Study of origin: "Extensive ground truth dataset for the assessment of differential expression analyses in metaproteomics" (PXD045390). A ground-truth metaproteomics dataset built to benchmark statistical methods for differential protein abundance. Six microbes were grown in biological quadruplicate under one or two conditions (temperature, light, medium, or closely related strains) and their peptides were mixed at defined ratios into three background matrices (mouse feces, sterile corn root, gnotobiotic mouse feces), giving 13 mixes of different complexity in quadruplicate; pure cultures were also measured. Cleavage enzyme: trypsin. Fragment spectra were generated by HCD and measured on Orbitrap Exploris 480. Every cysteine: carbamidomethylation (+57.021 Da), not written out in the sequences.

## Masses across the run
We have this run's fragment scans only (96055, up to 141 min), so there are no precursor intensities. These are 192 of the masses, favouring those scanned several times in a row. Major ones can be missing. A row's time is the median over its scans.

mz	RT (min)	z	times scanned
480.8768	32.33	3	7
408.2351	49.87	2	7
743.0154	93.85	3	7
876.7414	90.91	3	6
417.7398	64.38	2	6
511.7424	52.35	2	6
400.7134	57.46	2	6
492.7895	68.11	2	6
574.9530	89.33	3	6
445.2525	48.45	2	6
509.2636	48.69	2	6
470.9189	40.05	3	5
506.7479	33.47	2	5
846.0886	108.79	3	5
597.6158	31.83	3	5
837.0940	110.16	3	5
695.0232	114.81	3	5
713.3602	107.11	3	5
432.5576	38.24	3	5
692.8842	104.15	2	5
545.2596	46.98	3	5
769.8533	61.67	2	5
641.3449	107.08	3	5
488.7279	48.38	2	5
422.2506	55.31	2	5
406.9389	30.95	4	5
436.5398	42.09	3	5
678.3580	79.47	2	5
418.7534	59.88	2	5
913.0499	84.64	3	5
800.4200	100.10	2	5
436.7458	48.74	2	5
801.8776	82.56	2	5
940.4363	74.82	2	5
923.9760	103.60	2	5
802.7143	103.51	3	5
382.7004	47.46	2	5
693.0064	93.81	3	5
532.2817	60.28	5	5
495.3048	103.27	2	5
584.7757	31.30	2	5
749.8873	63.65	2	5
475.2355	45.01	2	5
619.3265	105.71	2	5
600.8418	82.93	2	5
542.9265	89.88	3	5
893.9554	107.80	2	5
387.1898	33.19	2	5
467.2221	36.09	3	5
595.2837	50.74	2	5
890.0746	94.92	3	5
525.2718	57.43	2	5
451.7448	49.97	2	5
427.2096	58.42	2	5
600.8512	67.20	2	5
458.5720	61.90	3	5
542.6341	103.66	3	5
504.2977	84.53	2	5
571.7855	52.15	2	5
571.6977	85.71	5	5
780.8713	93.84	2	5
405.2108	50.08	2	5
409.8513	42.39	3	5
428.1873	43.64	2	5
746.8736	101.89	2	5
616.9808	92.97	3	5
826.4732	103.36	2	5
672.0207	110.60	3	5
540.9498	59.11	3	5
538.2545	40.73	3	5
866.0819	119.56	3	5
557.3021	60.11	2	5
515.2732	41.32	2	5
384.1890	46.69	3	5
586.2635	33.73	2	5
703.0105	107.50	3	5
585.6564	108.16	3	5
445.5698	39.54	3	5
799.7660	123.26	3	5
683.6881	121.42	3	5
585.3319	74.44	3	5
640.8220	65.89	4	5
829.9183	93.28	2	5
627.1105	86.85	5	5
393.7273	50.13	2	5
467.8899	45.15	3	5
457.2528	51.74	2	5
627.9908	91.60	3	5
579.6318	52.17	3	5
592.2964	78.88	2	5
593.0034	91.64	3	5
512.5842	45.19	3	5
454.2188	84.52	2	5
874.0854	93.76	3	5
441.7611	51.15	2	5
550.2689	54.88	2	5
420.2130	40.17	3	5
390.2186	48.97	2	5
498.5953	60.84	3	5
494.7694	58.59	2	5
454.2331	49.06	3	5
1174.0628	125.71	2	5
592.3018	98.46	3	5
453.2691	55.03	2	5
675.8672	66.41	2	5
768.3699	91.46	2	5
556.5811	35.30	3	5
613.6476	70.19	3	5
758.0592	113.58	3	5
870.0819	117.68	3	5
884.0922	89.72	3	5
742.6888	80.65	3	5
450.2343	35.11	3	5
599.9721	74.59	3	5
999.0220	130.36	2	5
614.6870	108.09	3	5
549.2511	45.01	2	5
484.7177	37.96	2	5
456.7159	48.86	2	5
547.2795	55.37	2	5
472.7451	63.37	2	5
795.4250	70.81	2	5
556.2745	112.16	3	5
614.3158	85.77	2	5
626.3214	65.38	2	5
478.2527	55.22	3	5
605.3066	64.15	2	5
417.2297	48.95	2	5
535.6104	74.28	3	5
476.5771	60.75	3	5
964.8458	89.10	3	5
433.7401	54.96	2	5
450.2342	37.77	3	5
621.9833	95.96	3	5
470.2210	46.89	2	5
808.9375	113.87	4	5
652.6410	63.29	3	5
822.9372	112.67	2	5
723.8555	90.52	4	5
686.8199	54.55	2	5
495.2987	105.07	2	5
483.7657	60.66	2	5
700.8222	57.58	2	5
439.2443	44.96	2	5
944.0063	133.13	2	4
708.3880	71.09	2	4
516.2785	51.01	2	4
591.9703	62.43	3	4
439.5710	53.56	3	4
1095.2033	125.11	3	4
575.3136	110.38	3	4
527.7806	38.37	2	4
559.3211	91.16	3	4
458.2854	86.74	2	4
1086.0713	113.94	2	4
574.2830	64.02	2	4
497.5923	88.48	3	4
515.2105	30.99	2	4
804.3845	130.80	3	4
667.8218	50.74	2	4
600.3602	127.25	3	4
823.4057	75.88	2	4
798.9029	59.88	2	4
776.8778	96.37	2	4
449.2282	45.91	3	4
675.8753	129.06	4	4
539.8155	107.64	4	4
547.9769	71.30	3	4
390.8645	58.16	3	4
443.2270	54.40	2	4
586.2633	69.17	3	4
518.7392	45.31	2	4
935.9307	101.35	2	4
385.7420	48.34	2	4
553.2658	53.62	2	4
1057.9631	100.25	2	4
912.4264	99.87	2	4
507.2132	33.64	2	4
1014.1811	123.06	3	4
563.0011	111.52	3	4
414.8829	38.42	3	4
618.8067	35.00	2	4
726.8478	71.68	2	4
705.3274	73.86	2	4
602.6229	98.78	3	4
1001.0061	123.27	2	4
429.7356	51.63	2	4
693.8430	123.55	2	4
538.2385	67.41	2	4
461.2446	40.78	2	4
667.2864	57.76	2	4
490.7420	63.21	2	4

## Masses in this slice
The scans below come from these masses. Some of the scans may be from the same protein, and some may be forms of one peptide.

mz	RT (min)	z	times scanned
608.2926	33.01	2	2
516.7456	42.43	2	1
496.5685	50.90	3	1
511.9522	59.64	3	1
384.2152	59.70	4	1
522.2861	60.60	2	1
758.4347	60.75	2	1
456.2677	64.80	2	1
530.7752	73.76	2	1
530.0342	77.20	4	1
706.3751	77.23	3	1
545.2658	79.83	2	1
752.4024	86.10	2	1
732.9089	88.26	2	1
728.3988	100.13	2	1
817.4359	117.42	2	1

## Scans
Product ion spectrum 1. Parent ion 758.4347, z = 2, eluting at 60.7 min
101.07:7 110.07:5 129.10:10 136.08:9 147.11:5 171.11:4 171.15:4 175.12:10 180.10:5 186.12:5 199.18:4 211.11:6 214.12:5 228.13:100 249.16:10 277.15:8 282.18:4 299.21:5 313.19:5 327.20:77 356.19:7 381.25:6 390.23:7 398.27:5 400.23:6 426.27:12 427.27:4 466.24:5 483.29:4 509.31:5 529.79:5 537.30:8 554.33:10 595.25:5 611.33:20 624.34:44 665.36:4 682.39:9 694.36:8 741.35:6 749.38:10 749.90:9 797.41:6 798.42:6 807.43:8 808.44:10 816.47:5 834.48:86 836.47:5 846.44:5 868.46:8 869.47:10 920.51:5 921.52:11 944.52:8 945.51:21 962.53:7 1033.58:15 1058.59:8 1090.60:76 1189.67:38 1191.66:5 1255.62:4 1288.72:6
Annotation: 147.11 is y1, 390.23 is y4, 624.34 is y6, 834.48 is y8, 962.53 is y9, 1033.58 is y10, 1090.60 is y11, 1189.67 is y12, 228.13 is b2, 327.20 is b3, 426.27 is b4, 483.29 is b5, 554.33 is b6, 129.10 is y1-H2O, 816.47 is y8-H2O, 945.51 is y9-NH3, 211.11 is b2-NH3, 537.30 is b6-NH3, 665.36 is b7-NH3, 299.21 is a3, 398.27 is a4, 186.12 is NV-CO internal, 214.12 is NV internal, 313.19 is NVV internal, 356.19 is VGAQ internal, 101.07 is Q immonium, 110.07 is H immonium
Peptide call: LNVVGAQPLPHGSVK
Assignment confidence: near certain, 99%
Close rivals: none found
Protein: histidine kinase (RL1643, Q1MIS2, Rhizobium johnstonii)

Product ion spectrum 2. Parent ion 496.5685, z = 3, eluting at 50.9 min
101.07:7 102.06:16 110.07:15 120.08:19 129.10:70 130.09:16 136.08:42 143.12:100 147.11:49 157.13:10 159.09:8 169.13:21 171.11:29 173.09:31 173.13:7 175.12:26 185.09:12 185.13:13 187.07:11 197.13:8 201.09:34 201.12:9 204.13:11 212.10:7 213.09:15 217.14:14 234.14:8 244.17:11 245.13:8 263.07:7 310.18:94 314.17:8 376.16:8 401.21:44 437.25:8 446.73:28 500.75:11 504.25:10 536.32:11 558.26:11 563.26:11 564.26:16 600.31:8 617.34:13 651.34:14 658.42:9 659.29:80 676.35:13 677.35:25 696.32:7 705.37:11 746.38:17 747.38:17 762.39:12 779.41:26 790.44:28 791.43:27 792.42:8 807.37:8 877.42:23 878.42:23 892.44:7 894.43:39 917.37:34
Annotation: 175.12 is y1, 401.21 is y3, 500.75 is y8++, 558.26 is y9++, 659.29 is y11++, 171.11 is b2, 143.12 is a2, 102.06 is E immonium, 159.09 is W immonium
Peptide call: AVSDDWAARDPER
Assignment confidence: likely, 75%
Close rivals: none found
Protein: Acetyl-coenzyme A synthetase (acsA4, Q1MB94, Rhizobium johnstonii), if the peptide is right

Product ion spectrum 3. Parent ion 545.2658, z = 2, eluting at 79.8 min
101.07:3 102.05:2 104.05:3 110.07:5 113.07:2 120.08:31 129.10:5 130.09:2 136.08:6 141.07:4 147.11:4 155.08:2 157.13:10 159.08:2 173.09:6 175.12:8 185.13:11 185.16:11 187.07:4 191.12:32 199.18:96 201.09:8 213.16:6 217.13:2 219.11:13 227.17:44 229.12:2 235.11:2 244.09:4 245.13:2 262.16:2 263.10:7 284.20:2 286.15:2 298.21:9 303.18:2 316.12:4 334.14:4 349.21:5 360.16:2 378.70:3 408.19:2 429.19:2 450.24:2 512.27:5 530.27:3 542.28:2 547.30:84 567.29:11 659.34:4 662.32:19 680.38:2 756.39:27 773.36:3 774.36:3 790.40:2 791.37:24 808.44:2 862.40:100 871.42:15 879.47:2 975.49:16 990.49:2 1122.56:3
Annotation: 147.11 is y1, 349.21 is y3, 512.27 is y4, 659.34 is y5, 756.39 is y6, 378.70 is y6++, 871.42 is y7, 219.11 is b2, 334.14 is b3, 129.10 is y1-H2O, 130.09 is y1-NH3, 191.12 is a2, 360.16 is FDP internal, 408.19 is PFY internal, 120.08 is F immonium, 136.08 is Y immonium
Peptide call: AFDPFYTTK
Assignment confidence: near certain, 99%
Close rivals: none found
Protein: histidine kinase (RL1643, Q1MIS2, Rhizobium johnstonii)
Probable co-eluting peptide: LLAEDPFQR (2+), giving 175.12 is y1, 227.17 is b2, 298.21 is b3, 303.18 is y2, 450.24 is y3, 542.28 is b5, 547.30 is y4, 662.32 is y5, 791.37 is y6, 862.40 is y7, 975.49 is y8

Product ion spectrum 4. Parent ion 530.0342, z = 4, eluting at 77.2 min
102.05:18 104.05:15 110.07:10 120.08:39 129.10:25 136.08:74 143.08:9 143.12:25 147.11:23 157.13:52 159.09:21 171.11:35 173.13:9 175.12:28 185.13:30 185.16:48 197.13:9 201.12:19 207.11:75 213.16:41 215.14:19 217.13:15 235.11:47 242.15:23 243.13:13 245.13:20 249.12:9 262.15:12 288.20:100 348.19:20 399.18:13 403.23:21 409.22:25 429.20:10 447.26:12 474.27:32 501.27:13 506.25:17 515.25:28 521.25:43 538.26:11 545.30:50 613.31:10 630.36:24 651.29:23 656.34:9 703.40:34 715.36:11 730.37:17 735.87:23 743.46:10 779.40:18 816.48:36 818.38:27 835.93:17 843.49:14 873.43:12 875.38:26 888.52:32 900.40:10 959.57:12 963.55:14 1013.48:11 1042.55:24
Annotation: 175.12 is y1, 288.20 is y2, 403.23 is y3, 474.27 is y4, 545.30 is y5, 1042.55 is y10, 735.87 is y14++, 779.40 is y15++, 835.93 is y16++, 235.11 is b2, 348.19 is b3, 447.26 is b4, 730.37 is b14++, 207.11 is a2, 429.20 is PGHH internal, 102.05 is E immonium, 110.07 is H immonium, 136.08 is Y immonium
Peptide call: AYIVLSPGHHPSEALAADIR
Assignment confidence: near certain, 99%
Close rivals: none found
Protein: Acetyl-coenzyme A synthetase (acsA4, Q1MB94, Rhizobium johnstonii)

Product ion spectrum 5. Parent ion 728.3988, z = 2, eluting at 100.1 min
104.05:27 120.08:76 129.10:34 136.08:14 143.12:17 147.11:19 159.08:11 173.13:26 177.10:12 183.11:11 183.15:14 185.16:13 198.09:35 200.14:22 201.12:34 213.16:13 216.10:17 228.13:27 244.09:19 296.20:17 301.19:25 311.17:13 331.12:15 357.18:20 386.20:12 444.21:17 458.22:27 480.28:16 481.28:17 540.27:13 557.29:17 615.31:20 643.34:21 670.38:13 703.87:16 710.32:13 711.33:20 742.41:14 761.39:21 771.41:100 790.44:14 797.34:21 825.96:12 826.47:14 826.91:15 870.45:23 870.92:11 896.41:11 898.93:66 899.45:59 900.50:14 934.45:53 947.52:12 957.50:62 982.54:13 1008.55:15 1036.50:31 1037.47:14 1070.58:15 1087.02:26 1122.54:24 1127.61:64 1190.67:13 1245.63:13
Annotation: 147.11 is y1, 480.28 is y4, 643.34 is y5, 742.41 is y6, 957.50 is y8, 1070.58 is y9, 1127.61 is y10, 159.08 is b2, 216.10 is b3, 386.20 is b5, 129.10 is y1-H2O, 198.09 is b3-H2O, 311.17 is b4-H2O, 481.28 is b6-H2O, 228.13 is GLG internal, 136.08 is Y immonium
Peptide call: GTGLGLSQVYGYIK
Assignment confidence: near certain, 99%
Close rivals: none found
Protein: histidine kinase (RL1643, Q1MIS2, Rhizobium johnstonii)
Probable co-eluting peptide: ISLENIATGFAGSMDTDYKKPGQLSNR (4+), giving 201.12 is b2, 557.29 is b5, 670.38 is b6, 771.41 is y7, 1190.67 is y10

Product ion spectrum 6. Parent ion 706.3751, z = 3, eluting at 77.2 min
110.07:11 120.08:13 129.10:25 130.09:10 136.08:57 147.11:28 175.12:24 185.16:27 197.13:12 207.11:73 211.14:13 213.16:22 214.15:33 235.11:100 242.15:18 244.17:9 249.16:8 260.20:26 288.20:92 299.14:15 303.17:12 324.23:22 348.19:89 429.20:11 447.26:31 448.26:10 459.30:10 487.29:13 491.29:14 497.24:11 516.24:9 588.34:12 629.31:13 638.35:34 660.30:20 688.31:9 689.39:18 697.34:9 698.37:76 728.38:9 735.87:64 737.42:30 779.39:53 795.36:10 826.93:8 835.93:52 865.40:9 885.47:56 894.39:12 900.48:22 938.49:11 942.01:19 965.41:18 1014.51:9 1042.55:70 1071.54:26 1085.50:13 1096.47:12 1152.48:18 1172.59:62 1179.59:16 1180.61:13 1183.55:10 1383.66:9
Same neutral mass as scan 4, at another charge and at about the same time. Recurring here: that scan's b3, b4, y1, y2, y10, y14++, y15++ and y16++.
Annotation: 175.12 is y1, 288.20 is y2, 1042.55 is y10, 735.87 is y14++, 779.39 is y15++, 835.93 is y16++, 885.47 is y17++, 942.01 is y18++, 235.11 is b2, 348.19 is b3, 447.26 is b4, 826.93 is y16-H2O++, 207.11 is a2, 185.16 is IV-CO internal, 213.16 is IV internal, 429.20 is PGHH internal, 110.07 is H immonium, 136.08 is Y immonium
Peptide call: AYIVLSPGHHPSEALAADIR
Assignment confidence: very likely, 90%
Close rivals: none found
Protein: Acetyl-coenzyme A synthetase (acsA4, Q1MB94, Rhizobium johnstonii)
Probable co-eluting peptide: QLTGNYVFGSTVK (2+), giving 147.11 is y1, 242.15 is b2, 638.35 is y6, 737.42 is y7, 900.48 is y8, 1071.54 is y10, 1172.59 is y11

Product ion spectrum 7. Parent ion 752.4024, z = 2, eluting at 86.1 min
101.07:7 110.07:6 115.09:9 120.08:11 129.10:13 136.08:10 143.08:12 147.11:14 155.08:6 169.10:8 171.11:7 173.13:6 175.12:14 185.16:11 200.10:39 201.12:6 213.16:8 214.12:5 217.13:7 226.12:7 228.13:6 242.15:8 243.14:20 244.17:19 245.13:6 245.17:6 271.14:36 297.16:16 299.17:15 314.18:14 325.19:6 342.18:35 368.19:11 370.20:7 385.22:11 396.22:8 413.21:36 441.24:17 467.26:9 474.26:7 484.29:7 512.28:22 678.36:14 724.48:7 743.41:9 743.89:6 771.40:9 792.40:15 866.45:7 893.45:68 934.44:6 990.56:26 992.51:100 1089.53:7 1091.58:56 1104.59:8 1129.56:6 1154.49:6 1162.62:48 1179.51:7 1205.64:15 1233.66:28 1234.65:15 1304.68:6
Annotation: 175.12 is y1, 474.26 is y4, 678.36 is y6, 792.40 is y7, 893.45 is y8, 992.51 is y9, 1091.58 is y10, 1162.62 is y11, 1233.66 is y12, 1304.68 is y13, 143.08 is b2, 200.10 is b3, 271.14 is b4, 342.18 is b5, 413.21 is b6, 512.28 is b7, 115.09 is a2, 243.14 is a4, 314.18 is a5, 385.22 is a6, 484.29 is a7, 743.89 is prec-NH3++, 171.11 is AV internal, 173.13 is VT-CO internal, 201.12 is VT internal, 214.12 is AAA internal, 242.15 is AAV internal, 120.08 is F immonium
Peptide call: AAGAAAVVTNGFGLER
Assignment confidence: near certain, 99%
Close rivals: none found
Protein: Acetyl-coenzyme A synthetase (acsA4, Q1MB94, Rhizobium johnstonii)

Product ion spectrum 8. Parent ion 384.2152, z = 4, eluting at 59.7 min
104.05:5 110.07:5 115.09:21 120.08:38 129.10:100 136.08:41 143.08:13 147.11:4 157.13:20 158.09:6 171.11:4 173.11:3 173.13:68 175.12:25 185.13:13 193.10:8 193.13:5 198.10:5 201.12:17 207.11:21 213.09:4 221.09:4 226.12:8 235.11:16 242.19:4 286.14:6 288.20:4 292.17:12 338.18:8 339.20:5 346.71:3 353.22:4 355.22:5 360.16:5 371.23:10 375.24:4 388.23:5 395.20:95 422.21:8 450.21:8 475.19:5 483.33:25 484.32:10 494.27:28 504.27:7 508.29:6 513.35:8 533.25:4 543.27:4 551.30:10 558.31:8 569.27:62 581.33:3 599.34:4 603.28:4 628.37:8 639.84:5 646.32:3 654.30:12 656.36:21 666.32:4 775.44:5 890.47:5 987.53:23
Annotation: 175.12 is y1, 288.20 is y2, 193.13 is y3++, 513.35 is y4, 628.37 is y5, 775.44 is y6, 388.23 is y6++, 890.47 is y7, 987.53 is y8, 494.27 is y8++, 558.31 is y9++, 639.84 is y10++, 185.13 is b2, 158.09 is y1-NH3, 157.13 is a2, 475.19 is PDFD internal, 120.08 is F immonium, 136.08 is Y immonium
Peptide call: IAAYKPDFDKPLR
Assignment confidence: near certain, 99%
Close rivals: none found
Protein: FAD assembly factor SdhE (RL2385, Q1MGP4, Rhizobium johnstonii)

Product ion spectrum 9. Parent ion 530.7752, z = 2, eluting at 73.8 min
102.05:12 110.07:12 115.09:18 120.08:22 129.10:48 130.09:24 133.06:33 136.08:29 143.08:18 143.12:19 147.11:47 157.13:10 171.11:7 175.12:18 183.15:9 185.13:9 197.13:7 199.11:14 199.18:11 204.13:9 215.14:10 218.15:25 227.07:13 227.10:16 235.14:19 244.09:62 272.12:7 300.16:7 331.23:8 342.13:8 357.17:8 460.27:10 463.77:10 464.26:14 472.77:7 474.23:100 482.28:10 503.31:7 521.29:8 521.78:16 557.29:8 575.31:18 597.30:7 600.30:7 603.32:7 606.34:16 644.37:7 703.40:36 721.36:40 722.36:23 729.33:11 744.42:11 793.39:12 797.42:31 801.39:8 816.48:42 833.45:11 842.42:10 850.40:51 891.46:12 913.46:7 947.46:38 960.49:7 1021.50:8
Annotation: 175.12 is y1, 606.34 is y5, 721.36 is y6, 850.40 is y7, 947.46 is y8, 474.23 is y8++, 183.15 is a2, 342.13 is PED internal, 102.05 is E immonium, 120.08 is F immonium
Peptide call: IPEDFNIGR
Assignment confidence: near certain, 98%
Close rivals: none found
Protein: Acetyl-coenzyme A synthetase (acsA4, Q1MB94, Rhizobium johnstonii)

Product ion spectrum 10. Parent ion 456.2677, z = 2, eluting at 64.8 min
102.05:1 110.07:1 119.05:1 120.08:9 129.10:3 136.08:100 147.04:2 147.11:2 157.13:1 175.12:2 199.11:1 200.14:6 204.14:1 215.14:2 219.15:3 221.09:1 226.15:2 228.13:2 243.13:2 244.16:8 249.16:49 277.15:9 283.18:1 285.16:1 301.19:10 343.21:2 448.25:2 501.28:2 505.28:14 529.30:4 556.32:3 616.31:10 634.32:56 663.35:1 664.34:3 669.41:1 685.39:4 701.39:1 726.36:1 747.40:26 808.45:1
Annotation: 175.12 is y1, 343.21 is y3, 556.32 is y5, 669.41 is y6, 243.13 is b2, 102.05 is a1, 215.14 is a2
Peptide call: ELLNVPAR
Assignment confidence: toss-up, 40%
Close rivals: none found
Protein: histidine kinase (RL1643, Q1MIS2, Rhizobium johnstonii), if the peptide is right
Probable co-eluting peptide: YLEGFGPK (2+), giving 147.11 is y1, 244.16 is y2, 277.15 is b2, 301.19 is y3, 448.25 is y4, 505.28 is y5, 634.32 is y6, 747.40 is y7

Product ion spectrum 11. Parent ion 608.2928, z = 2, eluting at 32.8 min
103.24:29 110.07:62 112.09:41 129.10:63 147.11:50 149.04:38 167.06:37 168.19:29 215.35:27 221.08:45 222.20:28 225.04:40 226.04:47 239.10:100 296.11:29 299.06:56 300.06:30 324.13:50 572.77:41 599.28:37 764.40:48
Annotation: no ion series assigned
Peptide call: none found

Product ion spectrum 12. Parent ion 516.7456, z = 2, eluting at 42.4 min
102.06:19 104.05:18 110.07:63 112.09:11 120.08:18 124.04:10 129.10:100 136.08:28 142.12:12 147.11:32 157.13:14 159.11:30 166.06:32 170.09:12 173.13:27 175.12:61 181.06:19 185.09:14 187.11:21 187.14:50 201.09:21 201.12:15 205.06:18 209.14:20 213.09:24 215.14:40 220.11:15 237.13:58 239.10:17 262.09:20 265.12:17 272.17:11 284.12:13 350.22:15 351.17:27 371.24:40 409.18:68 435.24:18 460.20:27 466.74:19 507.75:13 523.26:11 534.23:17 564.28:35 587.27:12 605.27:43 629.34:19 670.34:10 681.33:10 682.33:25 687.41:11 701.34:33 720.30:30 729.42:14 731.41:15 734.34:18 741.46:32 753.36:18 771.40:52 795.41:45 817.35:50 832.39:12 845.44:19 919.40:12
Annotation: 175.12 is y1, 272.17 is y2, 435.24 is y3, 564.28 is y4, 701.34 is y5, 351.17 is y5++, 832.39 is y6, 919.40 is y7, 460.20 is y7++, 201.12 is b2, 173.13 is a2, 507.75 is prec-H2O++, 102.06 is E immonium, 104.05 is M immonium, 110.07 is H immonium, 112.09 is R-NH3 immonium, 136.08 is Y immonium
Peptide call: LSMHEYPR
Assignment confidence: very likely, 90%
Close rivals: none found
Protein: Acetyl-coenzyme A synthetase (acsA4, Q1MB94, Rhizobium johnstonii)

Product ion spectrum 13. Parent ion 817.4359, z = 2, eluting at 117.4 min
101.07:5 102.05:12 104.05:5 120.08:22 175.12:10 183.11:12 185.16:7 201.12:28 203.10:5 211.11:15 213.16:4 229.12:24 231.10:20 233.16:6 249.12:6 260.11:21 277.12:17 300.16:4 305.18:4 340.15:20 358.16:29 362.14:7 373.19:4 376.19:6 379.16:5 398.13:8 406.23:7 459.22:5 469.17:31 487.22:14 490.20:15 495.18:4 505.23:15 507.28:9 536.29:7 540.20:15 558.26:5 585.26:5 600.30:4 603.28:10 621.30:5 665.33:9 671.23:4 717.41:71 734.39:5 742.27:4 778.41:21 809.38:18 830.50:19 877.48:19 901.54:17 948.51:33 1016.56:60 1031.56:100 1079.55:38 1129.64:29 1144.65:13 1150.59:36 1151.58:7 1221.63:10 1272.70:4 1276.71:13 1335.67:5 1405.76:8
Annotation: 305.18 is y3, 406.23 is y4, 507.28 is y5, 717.41 is y7, 830.50 is y8, 901.54 is y9, 1016.56 is y10, 1129.64 is y11, 1276.71 is y12, 1405.76 is y13, 229.12 is b2, 358.16 is b3, 505.23 is b4, 211.11 is b2-H2O, 340.15 is b3-H2O, 487.22 is b4-H2O, 600.30 is b5-H2O, 102.05 is a1, 201.12 is a2, 203.10 is TT internal, 249.12 is EF-CO internal, 277.12 is EF internal, 300.16 is IDA internal, 376.19 is VEF internal, 120.08 is F immonium
Peptide call: EVEFIDALPLTTTGK
Assignment confidence: near certain, 99%
Close rivals: none found
Protein: Acetyl-coenzyme A synthetase (acsA4, Q1MB94, Rhizobium johnstonii)
Probable co-eluting peptide: TEMQLPSLLNNAFR (2+), giving 175.12 is y1, 231.10 is b2, 362.14 is b3, 490.20 is b4, 603.28 is b5, 734.39 is y6, 1031.56 is y9, 1144.65 is y10, 1272.70 is y11

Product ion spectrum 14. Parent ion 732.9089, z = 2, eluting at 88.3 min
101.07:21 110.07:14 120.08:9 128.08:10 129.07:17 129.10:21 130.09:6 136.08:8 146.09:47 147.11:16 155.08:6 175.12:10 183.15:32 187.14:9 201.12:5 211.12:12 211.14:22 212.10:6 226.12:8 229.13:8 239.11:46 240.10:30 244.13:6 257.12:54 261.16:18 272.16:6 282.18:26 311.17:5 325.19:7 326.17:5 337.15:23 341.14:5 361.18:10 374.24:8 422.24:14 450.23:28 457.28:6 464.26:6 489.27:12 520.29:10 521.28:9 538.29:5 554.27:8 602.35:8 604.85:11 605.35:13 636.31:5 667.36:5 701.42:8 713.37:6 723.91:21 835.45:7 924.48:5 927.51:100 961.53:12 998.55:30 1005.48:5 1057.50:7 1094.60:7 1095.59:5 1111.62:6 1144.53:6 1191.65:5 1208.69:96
Annotation: 147.11 is y1, 261.16 is y2, 374.24 is y3, 489.27 is y4, 602.35 is y5, 701.42 is y6, 927.51 is y8, 464.26 is y8++, 998.55 is y9, 1208.69 is y11, 604.85 is y11++, 257.12 is b2, 538.29 is b5, 129.10 is y1-H2O, 130.09 is y1-NH3, 244.13 is y2-NH3, 1094.60 is y10-NH3, 1191.65 is y11-NH3, 239.11 is b2-H2O, 240.10 is b2-NH3, 337.15 is b3-NH3, 450.23 is b4-NH3, 520.29 is b5-H2O, 521.28 is b5-NH3, 101.07 is a1, 229.13 is a2, 723.91 is prec-H2O++, 183.15 is PL-CO internal, 211.14 is PL internal, 226.12 is QP internal, 282.18 is PLA internal, 326.17 is PEV internal, 667.36 is PEVIDL internal, 605.35 is y11++ isotope
Peptide call: QQPLAPEVIDLNK
Assignment confidence: near certain, 99%
Close rivals: none found
Protein: histidine kinase (RL1643, Q1MIS2, Rhizobium johnstonii)

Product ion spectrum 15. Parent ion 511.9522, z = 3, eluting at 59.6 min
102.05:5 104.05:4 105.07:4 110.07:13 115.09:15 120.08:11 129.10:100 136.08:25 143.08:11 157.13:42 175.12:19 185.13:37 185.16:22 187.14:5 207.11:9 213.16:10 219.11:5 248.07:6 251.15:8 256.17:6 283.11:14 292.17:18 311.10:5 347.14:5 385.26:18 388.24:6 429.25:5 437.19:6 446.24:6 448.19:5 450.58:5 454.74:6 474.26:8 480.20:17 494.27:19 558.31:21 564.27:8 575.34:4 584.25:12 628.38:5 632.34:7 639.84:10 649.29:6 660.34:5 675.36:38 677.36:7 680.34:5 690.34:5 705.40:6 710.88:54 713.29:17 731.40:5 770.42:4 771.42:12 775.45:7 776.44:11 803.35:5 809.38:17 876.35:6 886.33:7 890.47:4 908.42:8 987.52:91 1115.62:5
The same neutral mass as scan 8, in a different charge state and at about the same time. The peaks in common include scan 8's y1, y5, y6, y7, y8, y8++, y9++ and y10++.
Annotation: 175.12 is y1, 385.26 is y3, 628.38 is y5, 775.45 is y6, 890.47 is y7, 987.52 is y8, 494.27 is y8++, 1115.62 is y9, 558.31 is y9++, 639.84 is y10++, 675.36 is y11++, 450.58 is y11+++, 710.88 is y12++, 474.26 is y12+++, 185.13 is b2, 256.17 is b3, 157.13 is a2, 115.09 is AA-CO internal, 143.08 is AA internal, 292.17 is YK internal, 120.08 is F immonium, 136.08 is Y immonium
Peptide call: IAAYKPDFDKPLR
Assignment confidence: near certain, 99%
Close rivals: none found
Protein: FAD assembly factor SdhE (RL2385, Q1MGP4, Rhizobium johnstonii)

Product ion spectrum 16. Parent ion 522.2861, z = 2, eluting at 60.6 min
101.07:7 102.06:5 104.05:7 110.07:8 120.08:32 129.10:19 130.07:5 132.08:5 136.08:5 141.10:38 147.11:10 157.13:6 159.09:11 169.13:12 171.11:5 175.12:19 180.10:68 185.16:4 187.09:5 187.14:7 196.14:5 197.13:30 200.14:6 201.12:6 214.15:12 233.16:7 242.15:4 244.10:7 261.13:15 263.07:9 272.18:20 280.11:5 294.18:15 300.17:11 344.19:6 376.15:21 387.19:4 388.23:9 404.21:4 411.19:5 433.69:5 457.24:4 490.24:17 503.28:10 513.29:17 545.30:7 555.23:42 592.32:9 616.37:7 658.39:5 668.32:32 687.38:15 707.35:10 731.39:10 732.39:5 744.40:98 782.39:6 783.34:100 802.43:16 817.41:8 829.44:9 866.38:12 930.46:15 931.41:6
Annotation: 147.11 is y1, 404.21 is y3, 503.28 is y4, 616.37 is y5, 731.39 is y6, 802.43 is y7, 242.15 is b2, 129.10 is y1-H2O, 387.19 is y3-NH3, 300.17 is y5-NH3++, 411.19 is b4-NH3, 101.07 is a1, 214.15 is a2, 513.29 is prec-H2O++, 102.06 is E immonium
Peptide call: QLADIVQEK
Assignment confidence: very likely, 85%
Close rivals: none found
Protein: histidine kinase (RL1643, Q1MIS2, Rhizobium johnstonii)
Probable co-eluting peptide: LM(ox)DIGCYR (2+), giving 175.12 is y1, 261.13 is b2, 376.15 is b3, 555.23 is y4, 668.32 is y5, 783.34 is y6

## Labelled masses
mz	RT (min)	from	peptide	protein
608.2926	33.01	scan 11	unlabelled	-
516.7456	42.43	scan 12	LSMHEYPR	acsA4
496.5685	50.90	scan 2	AVSDDWAARDPER (uncertain)	acsA4, if the peptide is right
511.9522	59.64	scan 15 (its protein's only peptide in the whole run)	IAAYKPDFDKPLR	FAD assembly factor SdhE (Q1MGP4) (rests on one peptide)
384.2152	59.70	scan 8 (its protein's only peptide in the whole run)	IAAYKPDFDKPLR	FAD assembly factor SdhE (Q1MGP4) (rests on one peptide)
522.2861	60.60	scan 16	QLADIVQEK	histidine kinase (Q1MIS2)
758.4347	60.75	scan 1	LNVVGAQPLPHGSVK	histidine kinase (Q1MIS2)
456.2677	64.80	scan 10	ELLNVPAR (only a guess)	histidine kinase (Q1MIS2), if the peptide is right
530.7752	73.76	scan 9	IPEDFNIGR	acsA4
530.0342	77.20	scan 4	AYIVLSPGHHPSEALAADIR	acsA4
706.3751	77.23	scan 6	AYIVLSPGHHPSEALAADIR	acsA4
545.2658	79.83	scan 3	AFDPFYTTK	histidine kinase (Q1MIS2)
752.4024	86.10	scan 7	AAGAAAVVTNGFGLER	acsA4
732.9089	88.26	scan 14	QQPLAPEVIDLNK	histidine kinase (Q1MIS2)
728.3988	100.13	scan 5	GTGLGLSQVYGYIK	histidine kinase (Q1MIS2)
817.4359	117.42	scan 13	EVEFIDALPLTTTGK	acsA4

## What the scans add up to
- Scans 1, 3, 5, 14 and 16: 5 peptides of histidine kinase (RL1643, Q1MIS2, Rhizobium johnstonii). These scans cover residues 232-244, 347-355, 360-373, 406-420 and 482-490 of its 548 residues. Scan 10 may belong here too.
- Scans 4, 6, 7, 9, 12 and 13: 5 peptides of Acetyl-coenzyme A synthetase (acsA4, Q1MB94, Rhizobium johnstonii). These scans cover residues 20-28, 125-140, 481-500 and 507-529 of its 543 residues. Scan 2 may belong here too.